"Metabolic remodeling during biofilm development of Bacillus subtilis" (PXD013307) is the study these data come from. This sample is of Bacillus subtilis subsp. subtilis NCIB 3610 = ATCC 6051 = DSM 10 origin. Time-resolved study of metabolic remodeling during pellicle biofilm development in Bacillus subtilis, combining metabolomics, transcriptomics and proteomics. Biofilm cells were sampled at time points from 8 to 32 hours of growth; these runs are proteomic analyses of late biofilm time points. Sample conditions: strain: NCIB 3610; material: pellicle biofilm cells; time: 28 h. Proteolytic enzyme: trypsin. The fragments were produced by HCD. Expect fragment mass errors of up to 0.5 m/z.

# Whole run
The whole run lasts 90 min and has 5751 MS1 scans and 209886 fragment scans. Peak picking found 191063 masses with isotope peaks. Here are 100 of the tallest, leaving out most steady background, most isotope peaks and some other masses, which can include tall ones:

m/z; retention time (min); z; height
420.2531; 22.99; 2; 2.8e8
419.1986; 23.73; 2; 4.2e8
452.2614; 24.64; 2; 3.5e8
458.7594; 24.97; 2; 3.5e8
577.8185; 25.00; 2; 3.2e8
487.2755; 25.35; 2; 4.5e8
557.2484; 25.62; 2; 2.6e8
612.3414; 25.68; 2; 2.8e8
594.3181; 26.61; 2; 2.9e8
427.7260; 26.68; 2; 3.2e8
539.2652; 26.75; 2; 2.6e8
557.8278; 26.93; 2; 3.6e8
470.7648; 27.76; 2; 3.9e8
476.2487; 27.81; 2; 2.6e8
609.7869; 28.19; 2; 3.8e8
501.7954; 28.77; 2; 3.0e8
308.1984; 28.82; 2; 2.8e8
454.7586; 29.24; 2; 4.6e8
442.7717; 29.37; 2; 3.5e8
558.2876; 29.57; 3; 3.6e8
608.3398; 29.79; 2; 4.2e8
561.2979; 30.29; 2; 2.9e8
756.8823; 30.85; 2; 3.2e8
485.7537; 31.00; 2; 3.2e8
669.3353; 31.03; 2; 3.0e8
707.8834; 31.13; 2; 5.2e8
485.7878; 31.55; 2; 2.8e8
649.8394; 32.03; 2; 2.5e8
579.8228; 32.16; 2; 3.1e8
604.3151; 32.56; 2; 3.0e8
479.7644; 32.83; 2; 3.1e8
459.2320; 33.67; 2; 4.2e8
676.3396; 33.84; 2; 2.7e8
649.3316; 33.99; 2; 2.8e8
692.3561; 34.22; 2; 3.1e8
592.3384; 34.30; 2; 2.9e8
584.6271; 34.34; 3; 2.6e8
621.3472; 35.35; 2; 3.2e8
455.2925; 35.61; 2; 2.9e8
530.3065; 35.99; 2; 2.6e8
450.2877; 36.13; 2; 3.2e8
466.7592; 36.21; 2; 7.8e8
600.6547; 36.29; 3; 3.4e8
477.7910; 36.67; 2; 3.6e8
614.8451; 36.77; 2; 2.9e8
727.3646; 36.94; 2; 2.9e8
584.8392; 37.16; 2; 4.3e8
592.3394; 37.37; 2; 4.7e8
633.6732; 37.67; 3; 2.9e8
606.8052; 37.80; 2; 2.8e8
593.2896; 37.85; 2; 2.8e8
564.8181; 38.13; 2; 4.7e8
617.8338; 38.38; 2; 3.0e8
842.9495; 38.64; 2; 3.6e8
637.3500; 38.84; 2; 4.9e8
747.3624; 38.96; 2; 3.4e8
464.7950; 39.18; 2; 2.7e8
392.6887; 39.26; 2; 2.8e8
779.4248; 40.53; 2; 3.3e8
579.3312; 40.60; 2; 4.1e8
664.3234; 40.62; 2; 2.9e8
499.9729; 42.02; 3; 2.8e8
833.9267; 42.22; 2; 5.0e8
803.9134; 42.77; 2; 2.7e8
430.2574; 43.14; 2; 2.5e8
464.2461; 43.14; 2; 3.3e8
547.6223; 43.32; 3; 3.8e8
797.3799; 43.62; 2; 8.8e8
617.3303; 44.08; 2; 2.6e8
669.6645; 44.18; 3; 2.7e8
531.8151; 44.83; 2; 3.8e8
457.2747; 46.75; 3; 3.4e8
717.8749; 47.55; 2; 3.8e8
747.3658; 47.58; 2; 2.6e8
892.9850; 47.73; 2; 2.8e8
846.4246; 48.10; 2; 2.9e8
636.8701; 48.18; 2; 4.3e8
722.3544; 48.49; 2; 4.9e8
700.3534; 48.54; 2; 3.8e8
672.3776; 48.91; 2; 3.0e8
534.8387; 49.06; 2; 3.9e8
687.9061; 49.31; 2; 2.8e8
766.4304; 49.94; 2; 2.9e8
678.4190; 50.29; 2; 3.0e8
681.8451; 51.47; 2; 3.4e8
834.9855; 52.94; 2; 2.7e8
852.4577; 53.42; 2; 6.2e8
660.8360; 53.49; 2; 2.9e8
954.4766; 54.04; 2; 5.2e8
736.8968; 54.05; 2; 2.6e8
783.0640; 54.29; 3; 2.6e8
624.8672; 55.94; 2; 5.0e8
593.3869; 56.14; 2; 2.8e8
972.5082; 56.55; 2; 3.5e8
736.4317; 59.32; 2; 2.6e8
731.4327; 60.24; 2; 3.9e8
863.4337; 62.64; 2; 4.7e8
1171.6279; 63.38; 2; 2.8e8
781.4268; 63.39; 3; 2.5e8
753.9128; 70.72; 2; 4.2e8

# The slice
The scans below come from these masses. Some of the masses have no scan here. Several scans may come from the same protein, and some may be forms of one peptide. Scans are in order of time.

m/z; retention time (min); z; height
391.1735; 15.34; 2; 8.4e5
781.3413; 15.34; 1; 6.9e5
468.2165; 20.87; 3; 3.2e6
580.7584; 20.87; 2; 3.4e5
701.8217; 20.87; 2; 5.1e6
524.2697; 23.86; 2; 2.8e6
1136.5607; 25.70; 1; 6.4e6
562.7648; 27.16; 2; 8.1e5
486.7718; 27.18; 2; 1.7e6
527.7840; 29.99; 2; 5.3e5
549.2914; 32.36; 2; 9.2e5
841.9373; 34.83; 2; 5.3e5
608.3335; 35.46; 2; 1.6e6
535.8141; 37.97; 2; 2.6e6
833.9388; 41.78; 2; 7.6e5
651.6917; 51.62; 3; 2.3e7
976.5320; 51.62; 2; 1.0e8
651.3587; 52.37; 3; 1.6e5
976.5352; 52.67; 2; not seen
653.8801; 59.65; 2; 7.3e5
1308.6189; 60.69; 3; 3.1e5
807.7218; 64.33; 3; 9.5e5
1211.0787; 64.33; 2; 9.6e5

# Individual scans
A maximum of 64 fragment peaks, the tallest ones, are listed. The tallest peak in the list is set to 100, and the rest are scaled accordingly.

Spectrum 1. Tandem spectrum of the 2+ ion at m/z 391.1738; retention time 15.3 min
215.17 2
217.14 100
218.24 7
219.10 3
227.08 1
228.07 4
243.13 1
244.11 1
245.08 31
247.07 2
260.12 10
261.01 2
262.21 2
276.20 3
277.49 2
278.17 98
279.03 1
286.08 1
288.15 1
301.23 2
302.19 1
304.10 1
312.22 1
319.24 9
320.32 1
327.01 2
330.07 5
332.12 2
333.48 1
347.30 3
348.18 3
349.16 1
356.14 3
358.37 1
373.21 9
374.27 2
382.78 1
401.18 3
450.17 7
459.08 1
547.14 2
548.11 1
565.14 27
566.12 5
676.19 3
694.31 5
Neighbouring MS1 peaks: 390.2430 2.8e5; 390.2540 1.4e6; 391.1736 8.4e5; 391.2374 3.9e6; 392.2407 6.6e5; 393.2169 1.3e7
Sequence: SEDMTAK - 0.99
From: L-cystine uptake protein TcyP (tcyP, P54596)
Labelled peaks:
ion	m/z
b2	217.14
y3	319.24
b3	332.12
y4	450.17
y5	565.14
y5 isotope	566.12
y6-H2O	676.19
y6	694.31

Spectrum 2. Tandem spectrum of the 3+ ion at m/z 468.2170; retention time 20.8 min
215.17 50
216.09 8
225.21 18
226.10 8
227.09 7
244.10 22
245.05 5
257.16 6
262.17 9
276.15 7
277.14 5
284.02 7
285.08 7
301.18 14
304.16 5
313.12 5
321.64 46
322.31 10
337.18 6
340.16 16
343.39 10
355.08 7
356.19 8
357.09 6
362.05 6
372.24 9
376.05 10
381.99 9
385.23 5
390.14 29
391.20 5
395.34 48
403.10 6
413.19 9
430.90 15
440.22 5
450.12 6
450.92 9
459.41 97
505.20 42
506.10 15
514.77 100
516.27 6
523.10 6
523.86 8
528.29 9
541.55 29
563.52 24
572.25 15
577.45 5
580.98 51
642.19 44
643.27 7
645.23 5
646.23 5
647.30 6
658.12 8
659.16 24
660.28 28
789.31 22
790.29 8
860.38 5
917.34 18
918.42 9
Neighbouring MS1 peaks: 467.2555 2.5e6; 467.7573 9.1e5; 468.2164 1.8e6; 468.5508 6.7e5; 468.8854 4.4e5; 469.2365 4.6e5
Sequence: EIDQGAFHDQSR - 0.99
From: L-cystine uptake protein TcyP (tcyP, P54596)
Labelled peaks:
ion	m/z
a2	215.17
y2-H2O	244.10
y2	262.17
y5++	321.64
b3-H2O	340.16
y3	390.14
y3 isotope	391.20
y6++	395.34
y7++	430.90
y8++	459.41
y4	505.20
y4 isotope	506.10
y9++	523.10
y10++	580.98
y5	642.19
y5 isotope	643.27
y6	789.31
y6 isotope	790.29
y7	860.38
y8	917.34
y8 isotope	918.42

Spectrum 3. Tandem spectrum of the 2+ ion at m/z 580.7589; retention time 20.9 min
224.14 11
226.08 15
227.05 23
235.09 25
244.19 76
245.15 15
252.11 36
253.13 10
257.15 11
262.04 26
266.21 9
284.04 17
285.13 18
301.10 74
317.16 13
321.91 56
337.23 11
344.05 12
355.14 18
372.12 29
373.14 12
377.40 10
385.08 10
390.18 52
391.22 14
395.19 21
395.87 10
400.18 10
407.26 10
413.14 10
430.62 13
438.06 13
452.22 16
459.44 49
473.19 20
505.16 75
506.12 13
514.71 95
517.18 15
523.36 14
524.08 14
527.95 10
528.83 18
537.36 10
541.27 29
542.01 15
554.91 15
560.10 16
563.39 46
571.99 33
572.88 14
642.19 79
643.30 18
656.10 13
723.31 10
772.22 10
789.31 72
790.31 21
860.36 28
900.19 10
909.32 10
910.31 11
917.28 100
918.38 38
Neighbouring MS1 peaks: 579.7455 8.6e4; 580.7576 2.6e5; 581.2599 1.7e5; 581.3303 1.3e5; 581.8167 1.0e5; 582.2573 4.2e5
Against scan 2, the neutral mass is about 242.13 Da lighter. The two peak together, so the shorter may have broken off the longer in the ion source. Recurring here: that scan's y5++, y6, y6++, y7, y7++, y8, y8++ and y9++.
Sequence: DQGAFHDQSR - 0.99
From: L-cystine uptake protein TcyP (tcyP, P54596)
Labelled peaks:
ion	m/z
b2-H2O	226.08
b2-NH3	227.05
b2	244.19
y2	262.04
b3-NH3	284.04
b3	301.10
y5++	321.91
a4	344.05
b4-NH3	355.14
b4	372.12
y3	390.18
y3 isotope	391.22
y6++	395.19
y7++	430.62
y8++	459.44
y4	505.16
y4 isotope	506.12
y9++	523.36
precursor-H2O++	571.99
y5	642.19
y5 isotope	643.30
y6	789.31
y6 isotope	790.31
y7	860.36
y8	917.28
y8 isotope	918.38

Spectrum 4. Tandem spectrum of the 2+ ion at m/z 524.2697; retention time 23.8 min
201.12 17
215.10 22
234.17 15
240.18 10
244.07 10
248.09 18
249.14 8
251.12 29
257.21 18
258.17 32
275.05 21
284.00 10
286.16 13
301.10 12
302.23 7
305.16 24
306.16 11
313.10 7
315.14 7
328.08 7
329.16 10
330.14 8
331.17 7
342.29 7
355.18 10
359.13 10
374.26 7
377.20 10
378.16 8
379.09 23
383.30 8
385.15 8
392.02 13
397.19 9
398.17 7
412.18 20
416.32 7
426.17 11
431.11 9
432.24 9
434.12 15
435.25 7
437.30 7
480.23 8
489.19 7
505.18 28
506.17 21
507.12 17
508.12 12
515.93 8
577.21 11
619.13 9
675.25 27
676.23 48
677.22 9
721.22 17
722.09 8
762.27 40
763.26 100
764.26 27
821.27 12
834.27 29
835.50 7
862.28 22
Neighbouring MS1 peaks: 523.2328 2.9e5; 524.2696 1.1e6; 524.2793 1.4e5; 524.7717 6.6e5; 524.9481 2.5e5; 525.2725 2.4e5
Sequence: ADVSGLAESAK - 0.99
From: Uncharacterized HTH-type transcriptional regulator YfiR (yfiR, O31560)
Labelled peaks:
ion	m/z
a3	258.17
b3	286.16
y3	305.16
b5-H2O	412.18
y4	434.12
y5	505.18
y7	675.25
y8	762.27

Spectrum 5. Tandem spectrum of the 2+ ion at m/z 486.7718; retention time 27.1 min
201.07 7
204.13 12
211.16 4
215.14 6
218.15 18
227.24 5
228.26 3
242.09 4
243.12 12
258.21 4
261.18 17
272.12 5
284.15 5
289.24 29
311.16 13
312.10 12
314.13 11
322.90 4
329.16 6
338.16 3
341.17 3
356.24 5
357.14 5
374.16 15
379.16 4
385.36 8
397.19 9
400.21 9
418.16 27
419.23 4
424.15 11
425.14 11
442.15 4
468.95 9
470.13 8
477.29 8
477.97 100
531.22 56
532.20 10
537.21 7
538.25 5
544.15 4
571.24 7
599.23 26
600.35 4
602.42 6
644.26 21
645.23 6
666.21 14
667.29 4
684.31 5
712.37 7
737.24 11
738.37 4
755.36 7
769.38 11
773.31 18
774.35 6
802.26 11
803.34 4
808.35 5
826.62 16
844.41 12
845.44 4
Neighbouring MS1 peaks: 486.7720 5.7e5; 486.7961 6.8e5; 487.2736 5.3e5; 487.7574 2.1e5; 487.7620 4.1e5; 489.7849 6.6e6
Sequence: QAEILEAAK - 0.99
From: Uncharacterized HTH-type transcriptional regulator YfiR (yfiR, O31560)
Labelled peaks:
ion	m/z
y2	218.15
y3-NH3	272.12
y3	289.24
b3-H2O	311.16
b3	329.16
y4-H2O	400.21
y4	418.16
y4 isotope	419.23
b4-H2O	424.15
b4	442.15
precursor-H2O++	477.97
y5	531.22
y5 isotope	532.20
b5-H2O	537.21
y6	644.26
y6 isotope	645.23
b6-H2O	666.21
b6	684.31
b7-H2O	737.24
y7	773.31
y7 isotope	774.35
b8-H2O	808.35
y8	844.41
y8 isotope	845.44

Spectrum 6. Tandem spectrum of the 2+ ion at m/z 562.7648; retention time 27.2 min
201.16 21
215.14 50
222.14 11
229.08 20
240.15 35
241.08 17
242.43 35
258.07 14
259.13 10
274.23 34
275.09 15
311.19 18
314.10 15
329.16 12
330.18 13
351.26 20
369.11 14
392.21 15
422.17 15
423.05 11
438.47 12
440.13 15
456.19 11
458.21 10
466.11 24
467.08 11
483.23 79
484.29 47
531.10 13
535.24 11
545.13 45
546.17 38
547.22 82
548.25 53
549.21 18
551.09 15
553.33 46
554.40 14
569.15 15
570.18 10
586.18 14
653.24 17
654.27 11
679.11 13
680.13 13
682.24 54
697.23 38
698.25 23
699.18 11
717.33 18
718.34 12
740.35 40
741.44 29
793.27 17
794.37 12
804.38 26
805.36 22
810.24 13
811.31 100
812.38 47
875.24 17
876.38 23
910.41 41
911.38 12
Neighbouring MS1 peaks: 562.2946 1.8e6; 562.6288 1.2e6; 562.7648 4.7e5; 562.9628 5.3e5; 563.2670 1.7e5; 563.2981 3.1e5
Sequence: DVVEESGFSR - 0.99
From: Uncharacterized HTH-type transcriptional regulator YfiR (yfiR, O31560)
Labelled peaks:
ion	m/z
b2	215.14
b3	314.10
y3-NH3	392.21
y4	466.11
y5-H2O	535.24
y5	553.33
y5 isotope	554.40
y6	682.24
y7	811.31
y7 isotope	812.38
y8	910.41
y8 isotope	911.38

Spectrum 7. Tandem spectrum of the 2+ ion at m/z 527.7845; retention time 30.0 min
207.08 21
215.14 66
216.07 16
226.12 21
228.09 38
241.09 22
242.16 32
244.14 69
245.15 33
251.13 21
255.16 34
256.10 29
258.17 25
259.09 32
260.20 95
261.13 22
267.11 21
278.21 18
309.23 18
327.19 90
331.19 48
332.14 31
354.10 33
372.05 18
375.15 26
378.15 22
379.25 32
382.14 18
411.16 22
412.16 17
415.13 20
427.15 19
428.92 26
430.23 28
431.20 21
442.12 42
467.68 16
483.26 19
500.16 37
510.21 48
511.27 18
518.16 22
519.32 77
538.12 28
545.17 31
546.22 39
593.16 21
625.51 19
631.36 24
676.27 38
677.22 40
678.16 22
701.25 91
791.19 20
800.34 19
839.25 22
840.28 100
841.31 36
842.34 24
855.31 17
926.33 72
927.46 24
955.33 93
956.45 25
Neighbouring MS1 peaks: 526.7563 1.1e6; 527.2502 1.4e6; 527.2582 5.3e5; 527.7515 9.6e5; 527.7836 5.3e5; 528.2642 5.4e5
Sequence: KGFELTTMK - 0.55
From: Uncharacterized HTH-type transcriptional regulator YfiR (yfiR, O31560), if the peptide is right
Labelled peaks:
ion	m/z
y2	278.21
y3	379.25
y5	593.16
b6	676.27
y8	926.33
y8 isotope	927.46

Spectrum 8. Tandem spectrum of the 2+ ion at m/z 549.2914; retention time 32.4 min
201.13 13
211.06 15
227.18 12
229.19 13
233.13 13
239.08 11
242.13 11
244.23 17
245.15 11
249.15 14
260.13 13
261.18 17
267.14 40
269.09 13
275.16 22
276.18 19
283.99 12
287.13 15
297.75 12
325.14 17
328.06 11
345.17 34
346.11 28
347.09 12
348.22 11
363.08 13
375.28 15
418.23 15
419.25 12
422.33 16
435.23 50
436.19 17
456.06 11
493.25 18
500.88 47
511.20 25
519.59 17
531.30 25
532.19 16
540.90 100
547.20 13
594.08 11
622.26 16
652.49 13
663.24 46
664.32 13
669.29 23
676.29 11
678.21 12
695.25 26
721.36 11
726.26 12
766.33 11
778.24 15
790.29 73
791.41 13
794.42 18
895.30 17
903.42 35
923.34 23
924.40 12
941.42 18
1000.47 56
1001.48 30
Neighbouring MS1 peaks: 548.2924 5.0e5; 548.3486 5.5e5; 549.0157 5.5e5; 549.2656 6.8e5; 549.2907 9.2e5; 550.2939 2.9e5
Sequence: RYDLFVER - 0.99
From: Uncharacterized HTH-type transcriptional regulator YfiR (yfiR, O31560)
Labelled peaks:
ion	m/z
b3-NH3	418.23
b3	435.23
b3 isotope	436.19
y5	663.24
y5 isotope	664.32
b5-NH3	678.21
b5	695.25
y6	778.24
b6	794.42
b7	923.34
b7 isotope	924.40
y7	941.42

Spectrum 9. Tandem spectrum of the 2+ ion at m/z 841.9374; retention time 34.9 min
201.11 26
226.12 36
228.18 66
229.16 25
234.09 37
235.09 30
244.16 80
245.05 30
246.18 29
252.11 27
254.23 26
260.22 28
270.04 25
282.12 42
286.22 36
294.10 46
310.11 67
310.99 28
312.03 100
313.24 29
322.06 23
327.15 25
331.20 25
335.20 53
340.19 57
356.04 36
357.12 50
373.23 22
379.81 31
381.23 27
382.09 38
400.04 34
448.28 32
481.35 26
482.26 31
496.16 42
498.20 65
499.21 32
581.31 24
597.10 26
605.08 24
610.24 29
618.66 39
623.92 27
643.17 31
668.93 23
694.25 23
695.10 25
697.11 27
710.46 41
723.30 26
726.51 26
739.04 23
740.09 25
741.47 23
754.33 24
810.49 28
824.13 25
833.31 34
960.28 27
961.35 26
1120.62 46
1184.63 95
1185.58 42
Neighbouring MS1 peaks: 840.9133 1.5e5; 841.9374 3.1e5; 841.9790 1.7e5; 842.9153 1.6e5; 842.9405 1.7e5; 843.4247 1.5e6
Sequence: TALNVSGSM(ox)TSGLITSK - 0.99
From: L-cystine uptake protein TcyP (tcyP, P54596)
Labelled peaks:
ion	m/z
y2	234.09
b3	286.22
y3	335.20
b4	400.04
y4	448.28
b5-H2O	481.35
b5-NH3	482.26
b7	643.17
precursor-H2O++	833.31
y12	1184.63
y12 isotope	1185.58

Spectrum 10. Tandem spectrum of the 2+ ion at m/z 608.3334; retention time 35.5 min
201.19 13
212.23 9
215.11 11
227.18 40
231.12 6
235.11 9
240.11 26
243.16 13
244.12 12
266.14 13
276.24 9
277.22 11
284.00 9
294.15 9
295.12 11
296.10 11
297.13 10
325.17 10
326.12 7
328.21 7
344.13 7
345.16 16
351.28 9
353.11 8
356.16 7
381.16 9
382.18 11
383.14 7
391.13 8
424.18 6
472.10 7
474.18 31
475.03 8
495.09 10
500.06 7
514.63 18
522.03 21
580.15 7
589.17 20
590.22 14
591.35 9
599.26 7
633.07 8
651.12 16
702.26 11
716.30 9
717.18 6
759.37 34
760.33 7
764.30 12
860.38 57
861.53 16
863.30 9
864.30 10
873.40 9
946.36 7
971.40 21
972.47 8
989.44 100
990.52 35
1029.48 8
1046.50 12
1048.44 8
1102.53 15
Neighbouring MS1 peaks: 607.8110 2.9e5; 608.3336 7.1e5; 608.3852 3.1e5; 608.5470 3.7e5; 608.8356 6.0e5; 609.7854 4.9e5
Sequence: IIETGLDEGLR - 0.99
From: Uncharacterized HTH-type transcriptional regulator YfiR (yfiR, O31560)
Labelled peaks:
ion	m/z
b2	227.18
y5++	295.12
y3	345.16
b3	356.16
y4	474.18
y4 isotope	475.03
y5	589.17
y6	702.26
y7	759.37
y7 isotope	760.33
y8	860.38
y8 isotope	861.53
y9-H2O	971.40
y9-H2O isotope	972.47
y9	989.44
y9 isotope	990.52
y10	1102.53

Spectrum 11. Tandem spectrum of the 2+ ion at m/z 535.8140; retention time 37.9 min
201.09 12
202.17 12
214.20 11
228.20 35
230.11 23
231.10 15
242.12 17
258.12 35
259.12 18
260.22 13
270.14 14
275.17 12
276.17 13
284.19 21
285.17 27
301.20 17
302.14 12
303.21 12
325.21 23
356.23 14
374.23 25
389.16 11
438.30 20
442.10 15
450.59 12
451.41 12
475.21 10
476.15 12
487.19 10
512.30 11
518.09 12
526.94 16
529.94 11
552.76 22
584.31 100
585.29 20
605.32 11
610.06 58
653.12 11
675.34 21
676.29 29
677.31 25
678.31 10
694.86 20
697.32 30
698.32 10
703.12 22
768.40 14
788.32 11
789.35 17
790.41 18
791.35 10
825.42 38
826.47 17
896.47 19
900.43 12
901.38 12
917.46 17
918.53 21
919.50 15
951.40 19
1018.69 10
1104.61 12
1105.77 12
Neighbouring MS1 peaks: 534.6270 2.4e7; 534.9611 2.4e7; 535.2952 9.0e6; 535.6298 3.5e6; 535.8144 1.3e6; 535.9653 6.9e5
Sequence: SSAGALPLNIK - 0.99
From: L-cystine uptake protein TcyP (tcyP, P54596)
Labelled peaks:
ion	m/z
y2-H2O	242.12
a4	275.17
y3	374.23
b6 or y4	487.19
precursor-H2O++	526.94
y5	584.31
y5 isotope	585.29
y6 or b8	697.32
y7	768.40
y8	825.42
y8 isotope	826.47
y9	896.47

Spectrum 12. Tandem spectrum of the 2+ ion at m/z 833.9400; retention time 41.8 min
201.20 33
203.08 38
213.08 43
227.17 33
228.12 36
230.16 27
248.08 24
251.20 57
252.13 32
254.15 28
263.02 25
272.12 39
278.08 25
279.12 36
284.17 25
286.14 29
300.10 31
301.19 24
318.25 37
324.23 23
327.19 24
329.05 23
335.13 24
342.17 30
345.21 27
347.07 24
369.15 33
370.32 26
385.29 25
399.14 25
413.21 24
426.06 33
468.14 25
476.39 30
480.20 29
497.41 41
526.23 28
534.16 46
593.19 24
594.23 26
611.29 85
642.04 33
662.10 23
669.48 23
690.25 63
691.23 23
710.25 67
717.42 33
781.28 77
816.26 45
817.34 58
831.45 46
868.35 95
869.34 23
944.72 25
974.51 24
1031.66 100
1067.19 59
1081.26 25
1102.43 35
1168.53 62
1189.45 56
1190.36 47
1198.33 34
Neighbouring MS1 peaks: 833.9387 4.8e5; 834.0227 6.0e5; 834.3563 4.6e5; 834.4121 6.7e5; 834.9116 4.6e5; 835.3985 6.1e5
Relative to scan 9, this peptide measures about 15.99 Da lighter. Shared peaks include that scan's b3 and y3. Moved by the same mass: that scan's y12 to 1168.53.
Sequence: TALNVSGSMTSGLITSK - 0.90
From: L-cystine uptake protein TcyP (tcyP, P54596)
Labelled peaks:
ion	m/z
b3	286.14
y3	335.13
y12	1168.53

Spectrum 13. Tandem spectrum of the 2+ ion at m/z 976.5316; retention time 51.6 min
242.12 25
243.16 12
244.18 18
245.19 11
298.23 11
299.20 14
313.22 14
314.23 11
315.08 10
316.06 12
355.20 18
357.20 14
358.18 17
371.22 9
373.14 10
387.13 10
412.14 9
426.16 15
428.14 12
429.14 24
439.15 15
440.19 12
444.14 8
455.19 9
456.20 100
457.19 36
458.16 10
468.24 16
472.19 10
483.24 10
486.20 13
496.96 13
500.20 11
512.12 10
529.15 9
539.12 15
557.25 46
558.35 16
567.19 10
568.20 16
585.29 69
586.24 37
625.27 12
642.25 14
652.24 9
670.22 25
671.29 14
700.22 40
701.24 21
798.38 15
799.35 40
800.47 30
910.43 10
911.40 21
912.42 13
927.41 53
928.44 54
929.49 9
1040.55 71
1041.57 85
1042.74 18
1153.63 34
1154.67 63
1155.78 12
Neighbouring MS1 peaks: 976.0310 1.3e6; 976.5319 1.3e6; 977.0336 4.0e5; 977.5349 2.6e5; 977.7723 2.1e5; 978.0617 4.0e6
Sequence: ALEDAGIQIIQVDEPALR selected as M+1 - 0.90
From: 5-methyltetrahydropteroyltriglutamate--homocysteine methyltransferase (metE, P80877)
Labelled peaks:
ion	m/z
b4	429.14
y4-NH3	439.15
y4	456.20
y4 isotope	457.19
a5	472.19
b5	500.20
a6	529.15
b6-H2O	539.12
b6	557.25
b6 isotope	558.35
y5-NH3	568.20
y5	585.29
a7	642.25
b7-H2O	652.24
b7	670.22
b7 isotope	671.29
y6	700.22
y6 isotope	701.24
b8	798.38
y7	799.35
y8-NH3	910.43
b9	911.40
b9 isotope	912.42
y8	927.41
y9	1040.55
y10	1153.63

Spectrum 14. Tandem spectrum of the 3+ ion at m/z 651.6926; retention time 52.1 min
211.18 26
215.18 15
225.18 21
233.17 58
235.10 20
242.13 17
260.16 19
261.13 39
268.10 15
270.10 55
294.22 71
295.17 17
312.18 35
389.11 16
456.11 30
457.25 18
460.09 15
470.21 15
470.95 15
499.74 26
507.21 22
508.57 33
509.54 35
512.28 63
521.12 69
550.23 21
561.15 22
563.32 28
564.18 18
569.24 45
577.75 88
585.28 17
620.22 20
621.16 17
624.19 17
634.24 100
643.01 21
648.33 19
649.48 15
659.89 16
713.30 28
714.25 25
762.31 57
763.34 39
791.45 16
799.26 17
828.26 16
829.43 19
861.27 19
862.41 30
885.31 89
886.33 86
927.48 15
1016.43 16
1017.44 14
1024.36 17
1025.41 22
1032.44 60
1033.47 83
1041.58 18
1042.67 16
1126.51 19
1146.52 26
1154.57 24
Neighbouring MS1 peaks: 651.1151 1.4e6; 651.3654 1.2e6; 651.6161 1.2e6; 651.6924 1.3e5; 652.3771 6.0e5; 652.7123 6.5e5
Sequence: QLTGENRLKILMEGHGR selected as M+1 - 0.30; else QLTGEN(deam)RLKILMEGHGR - 0.10
From: SubB (subB, Q2XP39), if the peptide is right
Labelled peaks under the best match:
ion	m/z
y2-NH3	215.18
b2-NH3	225.18
b2	242.13
y9++ or b9++	521.12
y10++ or b10++	577.75
b11++	634.24
y7 or b7	799.26
b15++	861.27

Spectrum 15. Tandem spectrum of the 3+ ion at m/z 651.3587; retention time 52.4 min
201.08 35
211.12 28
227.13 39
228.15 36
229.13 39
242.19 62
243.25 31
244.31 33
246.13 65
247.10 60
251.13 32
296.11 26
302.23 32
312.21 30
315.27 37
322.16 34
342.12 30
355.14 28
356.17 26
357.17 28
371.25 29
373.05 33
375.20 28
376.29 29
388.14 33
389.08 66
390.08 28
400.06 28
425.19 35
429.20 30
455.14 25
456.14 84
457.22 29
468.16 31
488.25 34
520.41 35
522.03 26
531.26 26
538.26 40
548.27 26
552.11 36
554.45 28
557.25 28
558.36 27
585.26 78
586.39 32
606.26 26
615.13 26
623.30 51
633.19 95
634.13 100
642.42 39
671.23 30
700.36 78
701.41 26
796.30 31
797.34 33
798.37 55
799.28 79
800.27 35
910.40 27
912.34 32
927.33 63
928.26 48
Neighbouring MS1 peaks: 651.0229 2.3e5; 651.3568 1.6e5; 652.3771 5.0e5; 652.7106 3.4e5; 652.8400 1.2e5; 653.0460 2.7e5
Sequence: ALEDAGIQIIQVDEPALR selected as M+1 - 0.90
From: 5-methyltetrahydropteroyltriglutamate--homocysteine methyltransferase (metE, P80877)
Labelled peaks:
ion	m/z
b3-H2O	296.11
y3-NH3	342.12
y7++ or b8++	400.06
b4	429.20
y4 or b9++	456.14
b6	557.25
y5	585.26
y5 isotope	586.39
y6	700.36
y6 isotope	701.41
b15++	797.34
b8	798.37
y7	799.28
y7 isotope	800.27
y8-NH3	910.40
y8	927.33

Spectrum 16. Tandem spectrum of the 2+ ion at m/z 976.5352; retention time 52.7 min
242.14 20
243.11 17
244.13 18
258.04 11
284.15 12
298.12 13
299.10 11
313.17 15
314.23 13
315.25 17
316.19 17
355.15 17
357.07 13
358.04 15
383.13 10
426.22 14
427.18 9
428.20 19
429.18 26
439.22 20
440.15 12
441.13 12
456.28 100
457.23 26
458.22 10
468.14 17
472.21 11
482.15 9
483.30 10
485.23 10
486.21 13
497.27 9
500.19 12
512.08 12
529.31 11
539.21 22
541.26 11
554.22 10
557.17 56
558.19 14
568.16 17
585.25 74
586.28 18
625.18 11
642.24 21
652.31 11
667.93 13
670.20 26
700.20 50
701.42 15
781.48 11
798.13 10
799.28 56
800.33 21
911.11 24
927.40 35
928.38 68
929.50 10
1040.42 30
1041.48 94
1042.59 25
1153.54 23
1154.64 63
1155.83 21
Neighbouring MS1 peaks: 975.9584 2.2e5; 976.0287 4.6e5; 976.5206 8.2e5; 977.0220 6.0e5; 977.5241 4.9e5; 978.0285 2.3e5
Sequence: ALEDAGIQIIQVDEPALR selected as M+1 - 0.90
From: 5-methyltetrahydropteroyltriglutamate--homocysteine methyltransferase (metE, P80877)
Labelled peaks:
ion	m/z
b4	429.18
y4	456.28
y4 isotope	457.23
a5	472.21
b5-H2O	482.15
b5	500.19
b6-H2O	539.21
b6	557.17
b6 isotope	558.19
y5-NH3	568.16
y5	585.25
y5 isotope	586.28
a7	642.24
b7-H2O	652.31
b7	670.20
y6	700.20
y7	799.28
y7 isotope	800.33
y8	927.40
y9	1040.42
y10	1153.54

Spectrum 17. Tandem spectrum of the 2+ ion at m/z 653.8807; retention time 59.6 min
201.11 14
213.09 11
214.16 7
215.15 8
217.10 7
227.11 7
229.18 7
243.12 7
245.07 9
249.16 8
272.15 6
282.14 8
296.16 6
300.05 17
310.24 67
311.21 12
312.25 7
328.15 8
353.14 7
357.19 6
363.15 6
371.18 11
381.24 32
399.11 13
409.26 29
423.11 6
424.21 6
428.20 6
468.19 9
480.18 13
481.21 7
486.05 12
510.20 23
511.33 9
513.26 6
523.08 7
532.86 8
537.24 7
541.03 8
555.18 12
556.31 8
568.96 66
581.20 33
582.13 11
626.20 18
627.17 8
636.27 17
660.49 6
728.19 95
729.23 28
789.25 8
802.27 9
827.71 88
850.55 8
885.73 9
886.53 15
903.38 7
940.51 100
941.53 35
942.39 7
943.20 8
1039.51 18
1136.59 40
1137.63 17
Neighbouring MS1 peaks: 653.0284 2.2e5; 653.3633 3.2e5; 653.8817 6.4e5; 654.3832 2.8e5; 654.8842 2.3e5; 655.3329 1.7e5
Sequence: AVPVLVFAFTSR - 0.99
From: L-cystine uptake protein TcyP (tcyP, P54596)
Labelled peaks:
ion	m/z
y2-NH3	245.07
y3	363.15
b5	480.18
y4	510.20
y4 isotope	511.33
y10++	568.96
y5	581.20
y5 isotope	582.13
y6	728.19
y6 isotope	729.23
y8	940.51
y8 isotope	941.53
y9	1039.51
y10	1136.59
y10 isotope	1137.63

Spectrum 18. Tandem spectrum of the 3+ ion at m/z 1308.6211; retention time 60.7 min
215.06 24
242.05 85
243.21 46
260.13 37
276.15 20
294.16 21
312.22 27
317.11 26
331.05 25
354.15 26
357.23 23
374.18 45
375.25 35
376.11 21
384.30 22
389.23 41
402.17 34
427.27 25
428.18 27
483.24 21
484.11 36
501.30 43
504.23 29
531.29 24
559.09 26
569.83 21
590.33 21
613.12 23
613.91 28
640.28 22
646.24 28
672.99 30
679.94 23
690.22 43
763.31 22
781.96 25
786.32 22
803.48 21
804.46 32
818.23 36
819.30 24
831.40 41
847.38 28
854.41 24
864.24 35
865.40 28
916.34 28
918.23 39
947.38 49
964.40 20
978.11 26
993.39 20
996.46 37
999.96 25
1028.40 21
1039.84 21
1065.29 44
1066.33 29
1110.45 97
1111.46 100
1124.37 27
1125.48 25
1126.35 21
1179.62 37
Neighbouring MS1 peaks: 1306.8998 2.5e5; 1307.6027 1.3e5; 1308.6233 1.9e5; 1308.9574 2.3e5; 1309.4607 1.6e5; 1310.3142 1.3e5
Sequence: no confident match

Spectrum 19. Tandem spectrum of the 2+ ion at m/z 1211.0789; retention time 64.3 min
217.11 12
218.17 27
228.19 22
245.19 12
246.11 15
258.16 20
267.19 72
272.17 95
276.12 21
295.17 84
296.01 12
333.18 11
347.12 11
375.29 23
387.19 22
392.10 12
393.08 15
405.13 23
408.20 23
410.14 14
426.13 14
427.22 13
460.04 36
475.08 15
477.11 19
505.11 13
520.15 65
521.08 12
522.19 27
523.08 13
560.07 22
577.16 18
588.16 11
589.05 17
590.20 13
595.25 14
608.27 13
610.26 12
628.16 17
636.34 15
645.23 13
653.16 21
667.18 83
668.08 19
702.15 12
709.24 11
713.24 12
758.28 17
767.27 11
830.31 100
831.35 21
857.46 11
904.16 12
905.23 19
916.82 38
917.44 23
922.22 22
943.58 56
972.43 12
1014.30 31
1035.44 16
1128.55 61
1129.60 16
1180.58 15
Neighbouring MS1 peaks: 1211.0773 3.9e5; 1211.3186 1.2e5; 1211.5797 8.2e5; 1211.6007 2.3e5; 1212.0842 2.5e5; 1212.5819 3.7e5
Sequence: FFLNMNDGIIQNALYFDEEK - 0.99
From: Uncharacterized HTH-type transcriptional regulator YfiR (yfiR, O31560)
Labelled peaks:
ion	m/z
a2	267.19
y2	276.12
b2	295.17
y3	405.13
b3	408.20
b4-NH3	505.11
y4	520.15
y4 isotope	521.08
b4	522.19
b5	653.16
y5	667.18
y5 isotope	668.08
b6	767.27
y6	830.31
y6 isotope	831.35
y7	943.58
y8	1014.30
b9-NH3	1035.44
y9	1128.55
y9 isotope	1129.60

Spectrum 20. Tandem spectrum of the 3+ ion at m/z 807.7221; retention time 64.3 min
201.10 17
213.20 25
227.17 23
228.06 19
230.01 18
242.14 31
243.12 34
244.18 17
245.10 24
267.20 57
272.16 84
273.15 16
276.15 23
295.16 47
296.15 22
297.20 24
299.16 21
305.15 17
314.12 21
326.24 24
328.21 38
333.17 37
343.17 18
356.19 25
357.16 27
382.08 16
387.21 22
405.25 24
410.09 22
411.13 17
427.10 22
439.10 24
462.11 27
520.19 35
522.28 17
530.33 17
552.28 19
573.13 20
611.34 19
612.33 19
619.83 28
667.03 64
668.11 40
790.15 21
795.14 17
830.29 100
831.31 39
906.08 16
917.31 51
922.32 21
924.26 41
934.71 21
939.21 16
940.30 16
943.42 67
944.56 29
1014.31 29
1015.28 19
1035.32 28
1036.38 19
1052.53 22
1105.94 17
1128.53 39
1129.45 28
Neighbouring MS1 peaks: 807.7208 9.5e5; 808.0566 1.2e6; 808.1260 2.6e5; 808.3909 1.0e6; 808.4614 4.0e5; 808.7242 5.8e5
The same neutral mass as scan 19, in a different charge state and at about the same time. Shared peaks include scan 19's b4, y2, y3, y4, y6, y7, y8 and y9.
Sequence: FFLNMNDGIIQNALYFDEEK - 0.99
From: Uncharacterized HTH-type transcriptional regulator YfiR (yfiR, O31560)
Labelled peaks:
ion	m/z
a2	267.20
y2	276.15
b2	295.16
y3	405.25
y4	520.19
b4	522.28
y6	830.29
y6 isotope	831.31
b8-NH3	922.32
y7	943.42
y7 isotope	944.56
y8	1014.31
y8 isotope	1015.28
b9	1052.53
y9	1128.53
y9 isotope	1129.45

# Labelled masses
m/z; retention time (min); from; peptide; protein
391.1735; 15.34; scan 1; SEDMTAK; tcyP
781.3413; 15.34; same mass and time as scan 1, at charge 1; SEDMTAK; tcyP
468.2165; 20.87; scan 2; EIDQGAFHDQSR; tcyP
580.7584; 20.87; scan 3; DQGAFHDQSR; tcyP
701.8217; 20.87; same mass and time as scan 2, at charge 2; EIDQGAFHDQSR; tcyP
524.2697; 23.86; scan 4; ADVSGLAESAK; yfiR
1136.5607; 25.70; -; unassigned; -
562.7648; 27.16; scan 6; DVVEESGFSR; yfiR
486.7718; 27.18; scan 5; QAEILEAAK; yfiR
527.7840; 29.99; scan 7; KGFELTTMK (uncertain); yfiR, if the peptide is right
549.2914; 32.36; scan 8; RYDLFVER; yfiR
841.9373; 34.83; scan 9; TALNVSGSM(ox)TSGLITSK; tcyP
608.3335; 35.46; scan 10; IIETGLDEGLR; yfiR
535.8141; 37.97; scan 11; SSAGALPLNIK; tcyP
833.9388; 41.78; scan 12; TALNVSGSMTSGLITSK; tcyP
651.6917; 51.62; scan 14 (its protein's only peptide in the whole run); QLTGENRLKILMEGHGR selected as M+1 (only a guess); subB, if the peptide is right (rests on one peptide)
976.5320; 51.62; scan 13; ALEDAGIQIIQVDEPALR selected as M+1; metE
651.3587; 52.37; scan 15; ALEDAGIQIIQVDEPALR selected as M+1; metE
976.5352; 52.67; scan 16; ALEDAGIQIIQVDEPALR selected as M+1; metE
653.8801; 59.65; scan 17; AVPVLVFAFTSR; tcyP
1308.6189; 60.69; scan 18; unassigned; -
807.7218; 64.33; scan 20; FFLNMNDGIIQNALYFDEEK; yfiR
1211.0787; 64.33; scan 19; FFLNMNDGIIQNALYFDEEK; yfiR

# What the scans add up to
- Scans 1, 2, 3, 9, 11, 12 and 17: 6 peptides of L-cystine uptake protein TcyP (tcyP, P54596). These scans cover residues 155-161, 296-318, 425-441 and 445-456 of its 463 residues.
- Scans 4, 5, 6, 8, 10, 19 and 20: 6 peptides of Uncharacterized HTH-type transcriptional regulator YfiR (yfiR, O31560). These scans cover residues 14-22, 37-46, 63-73, 130-137 and 163-193 of its 205 residues. Scan 7 may belong here too.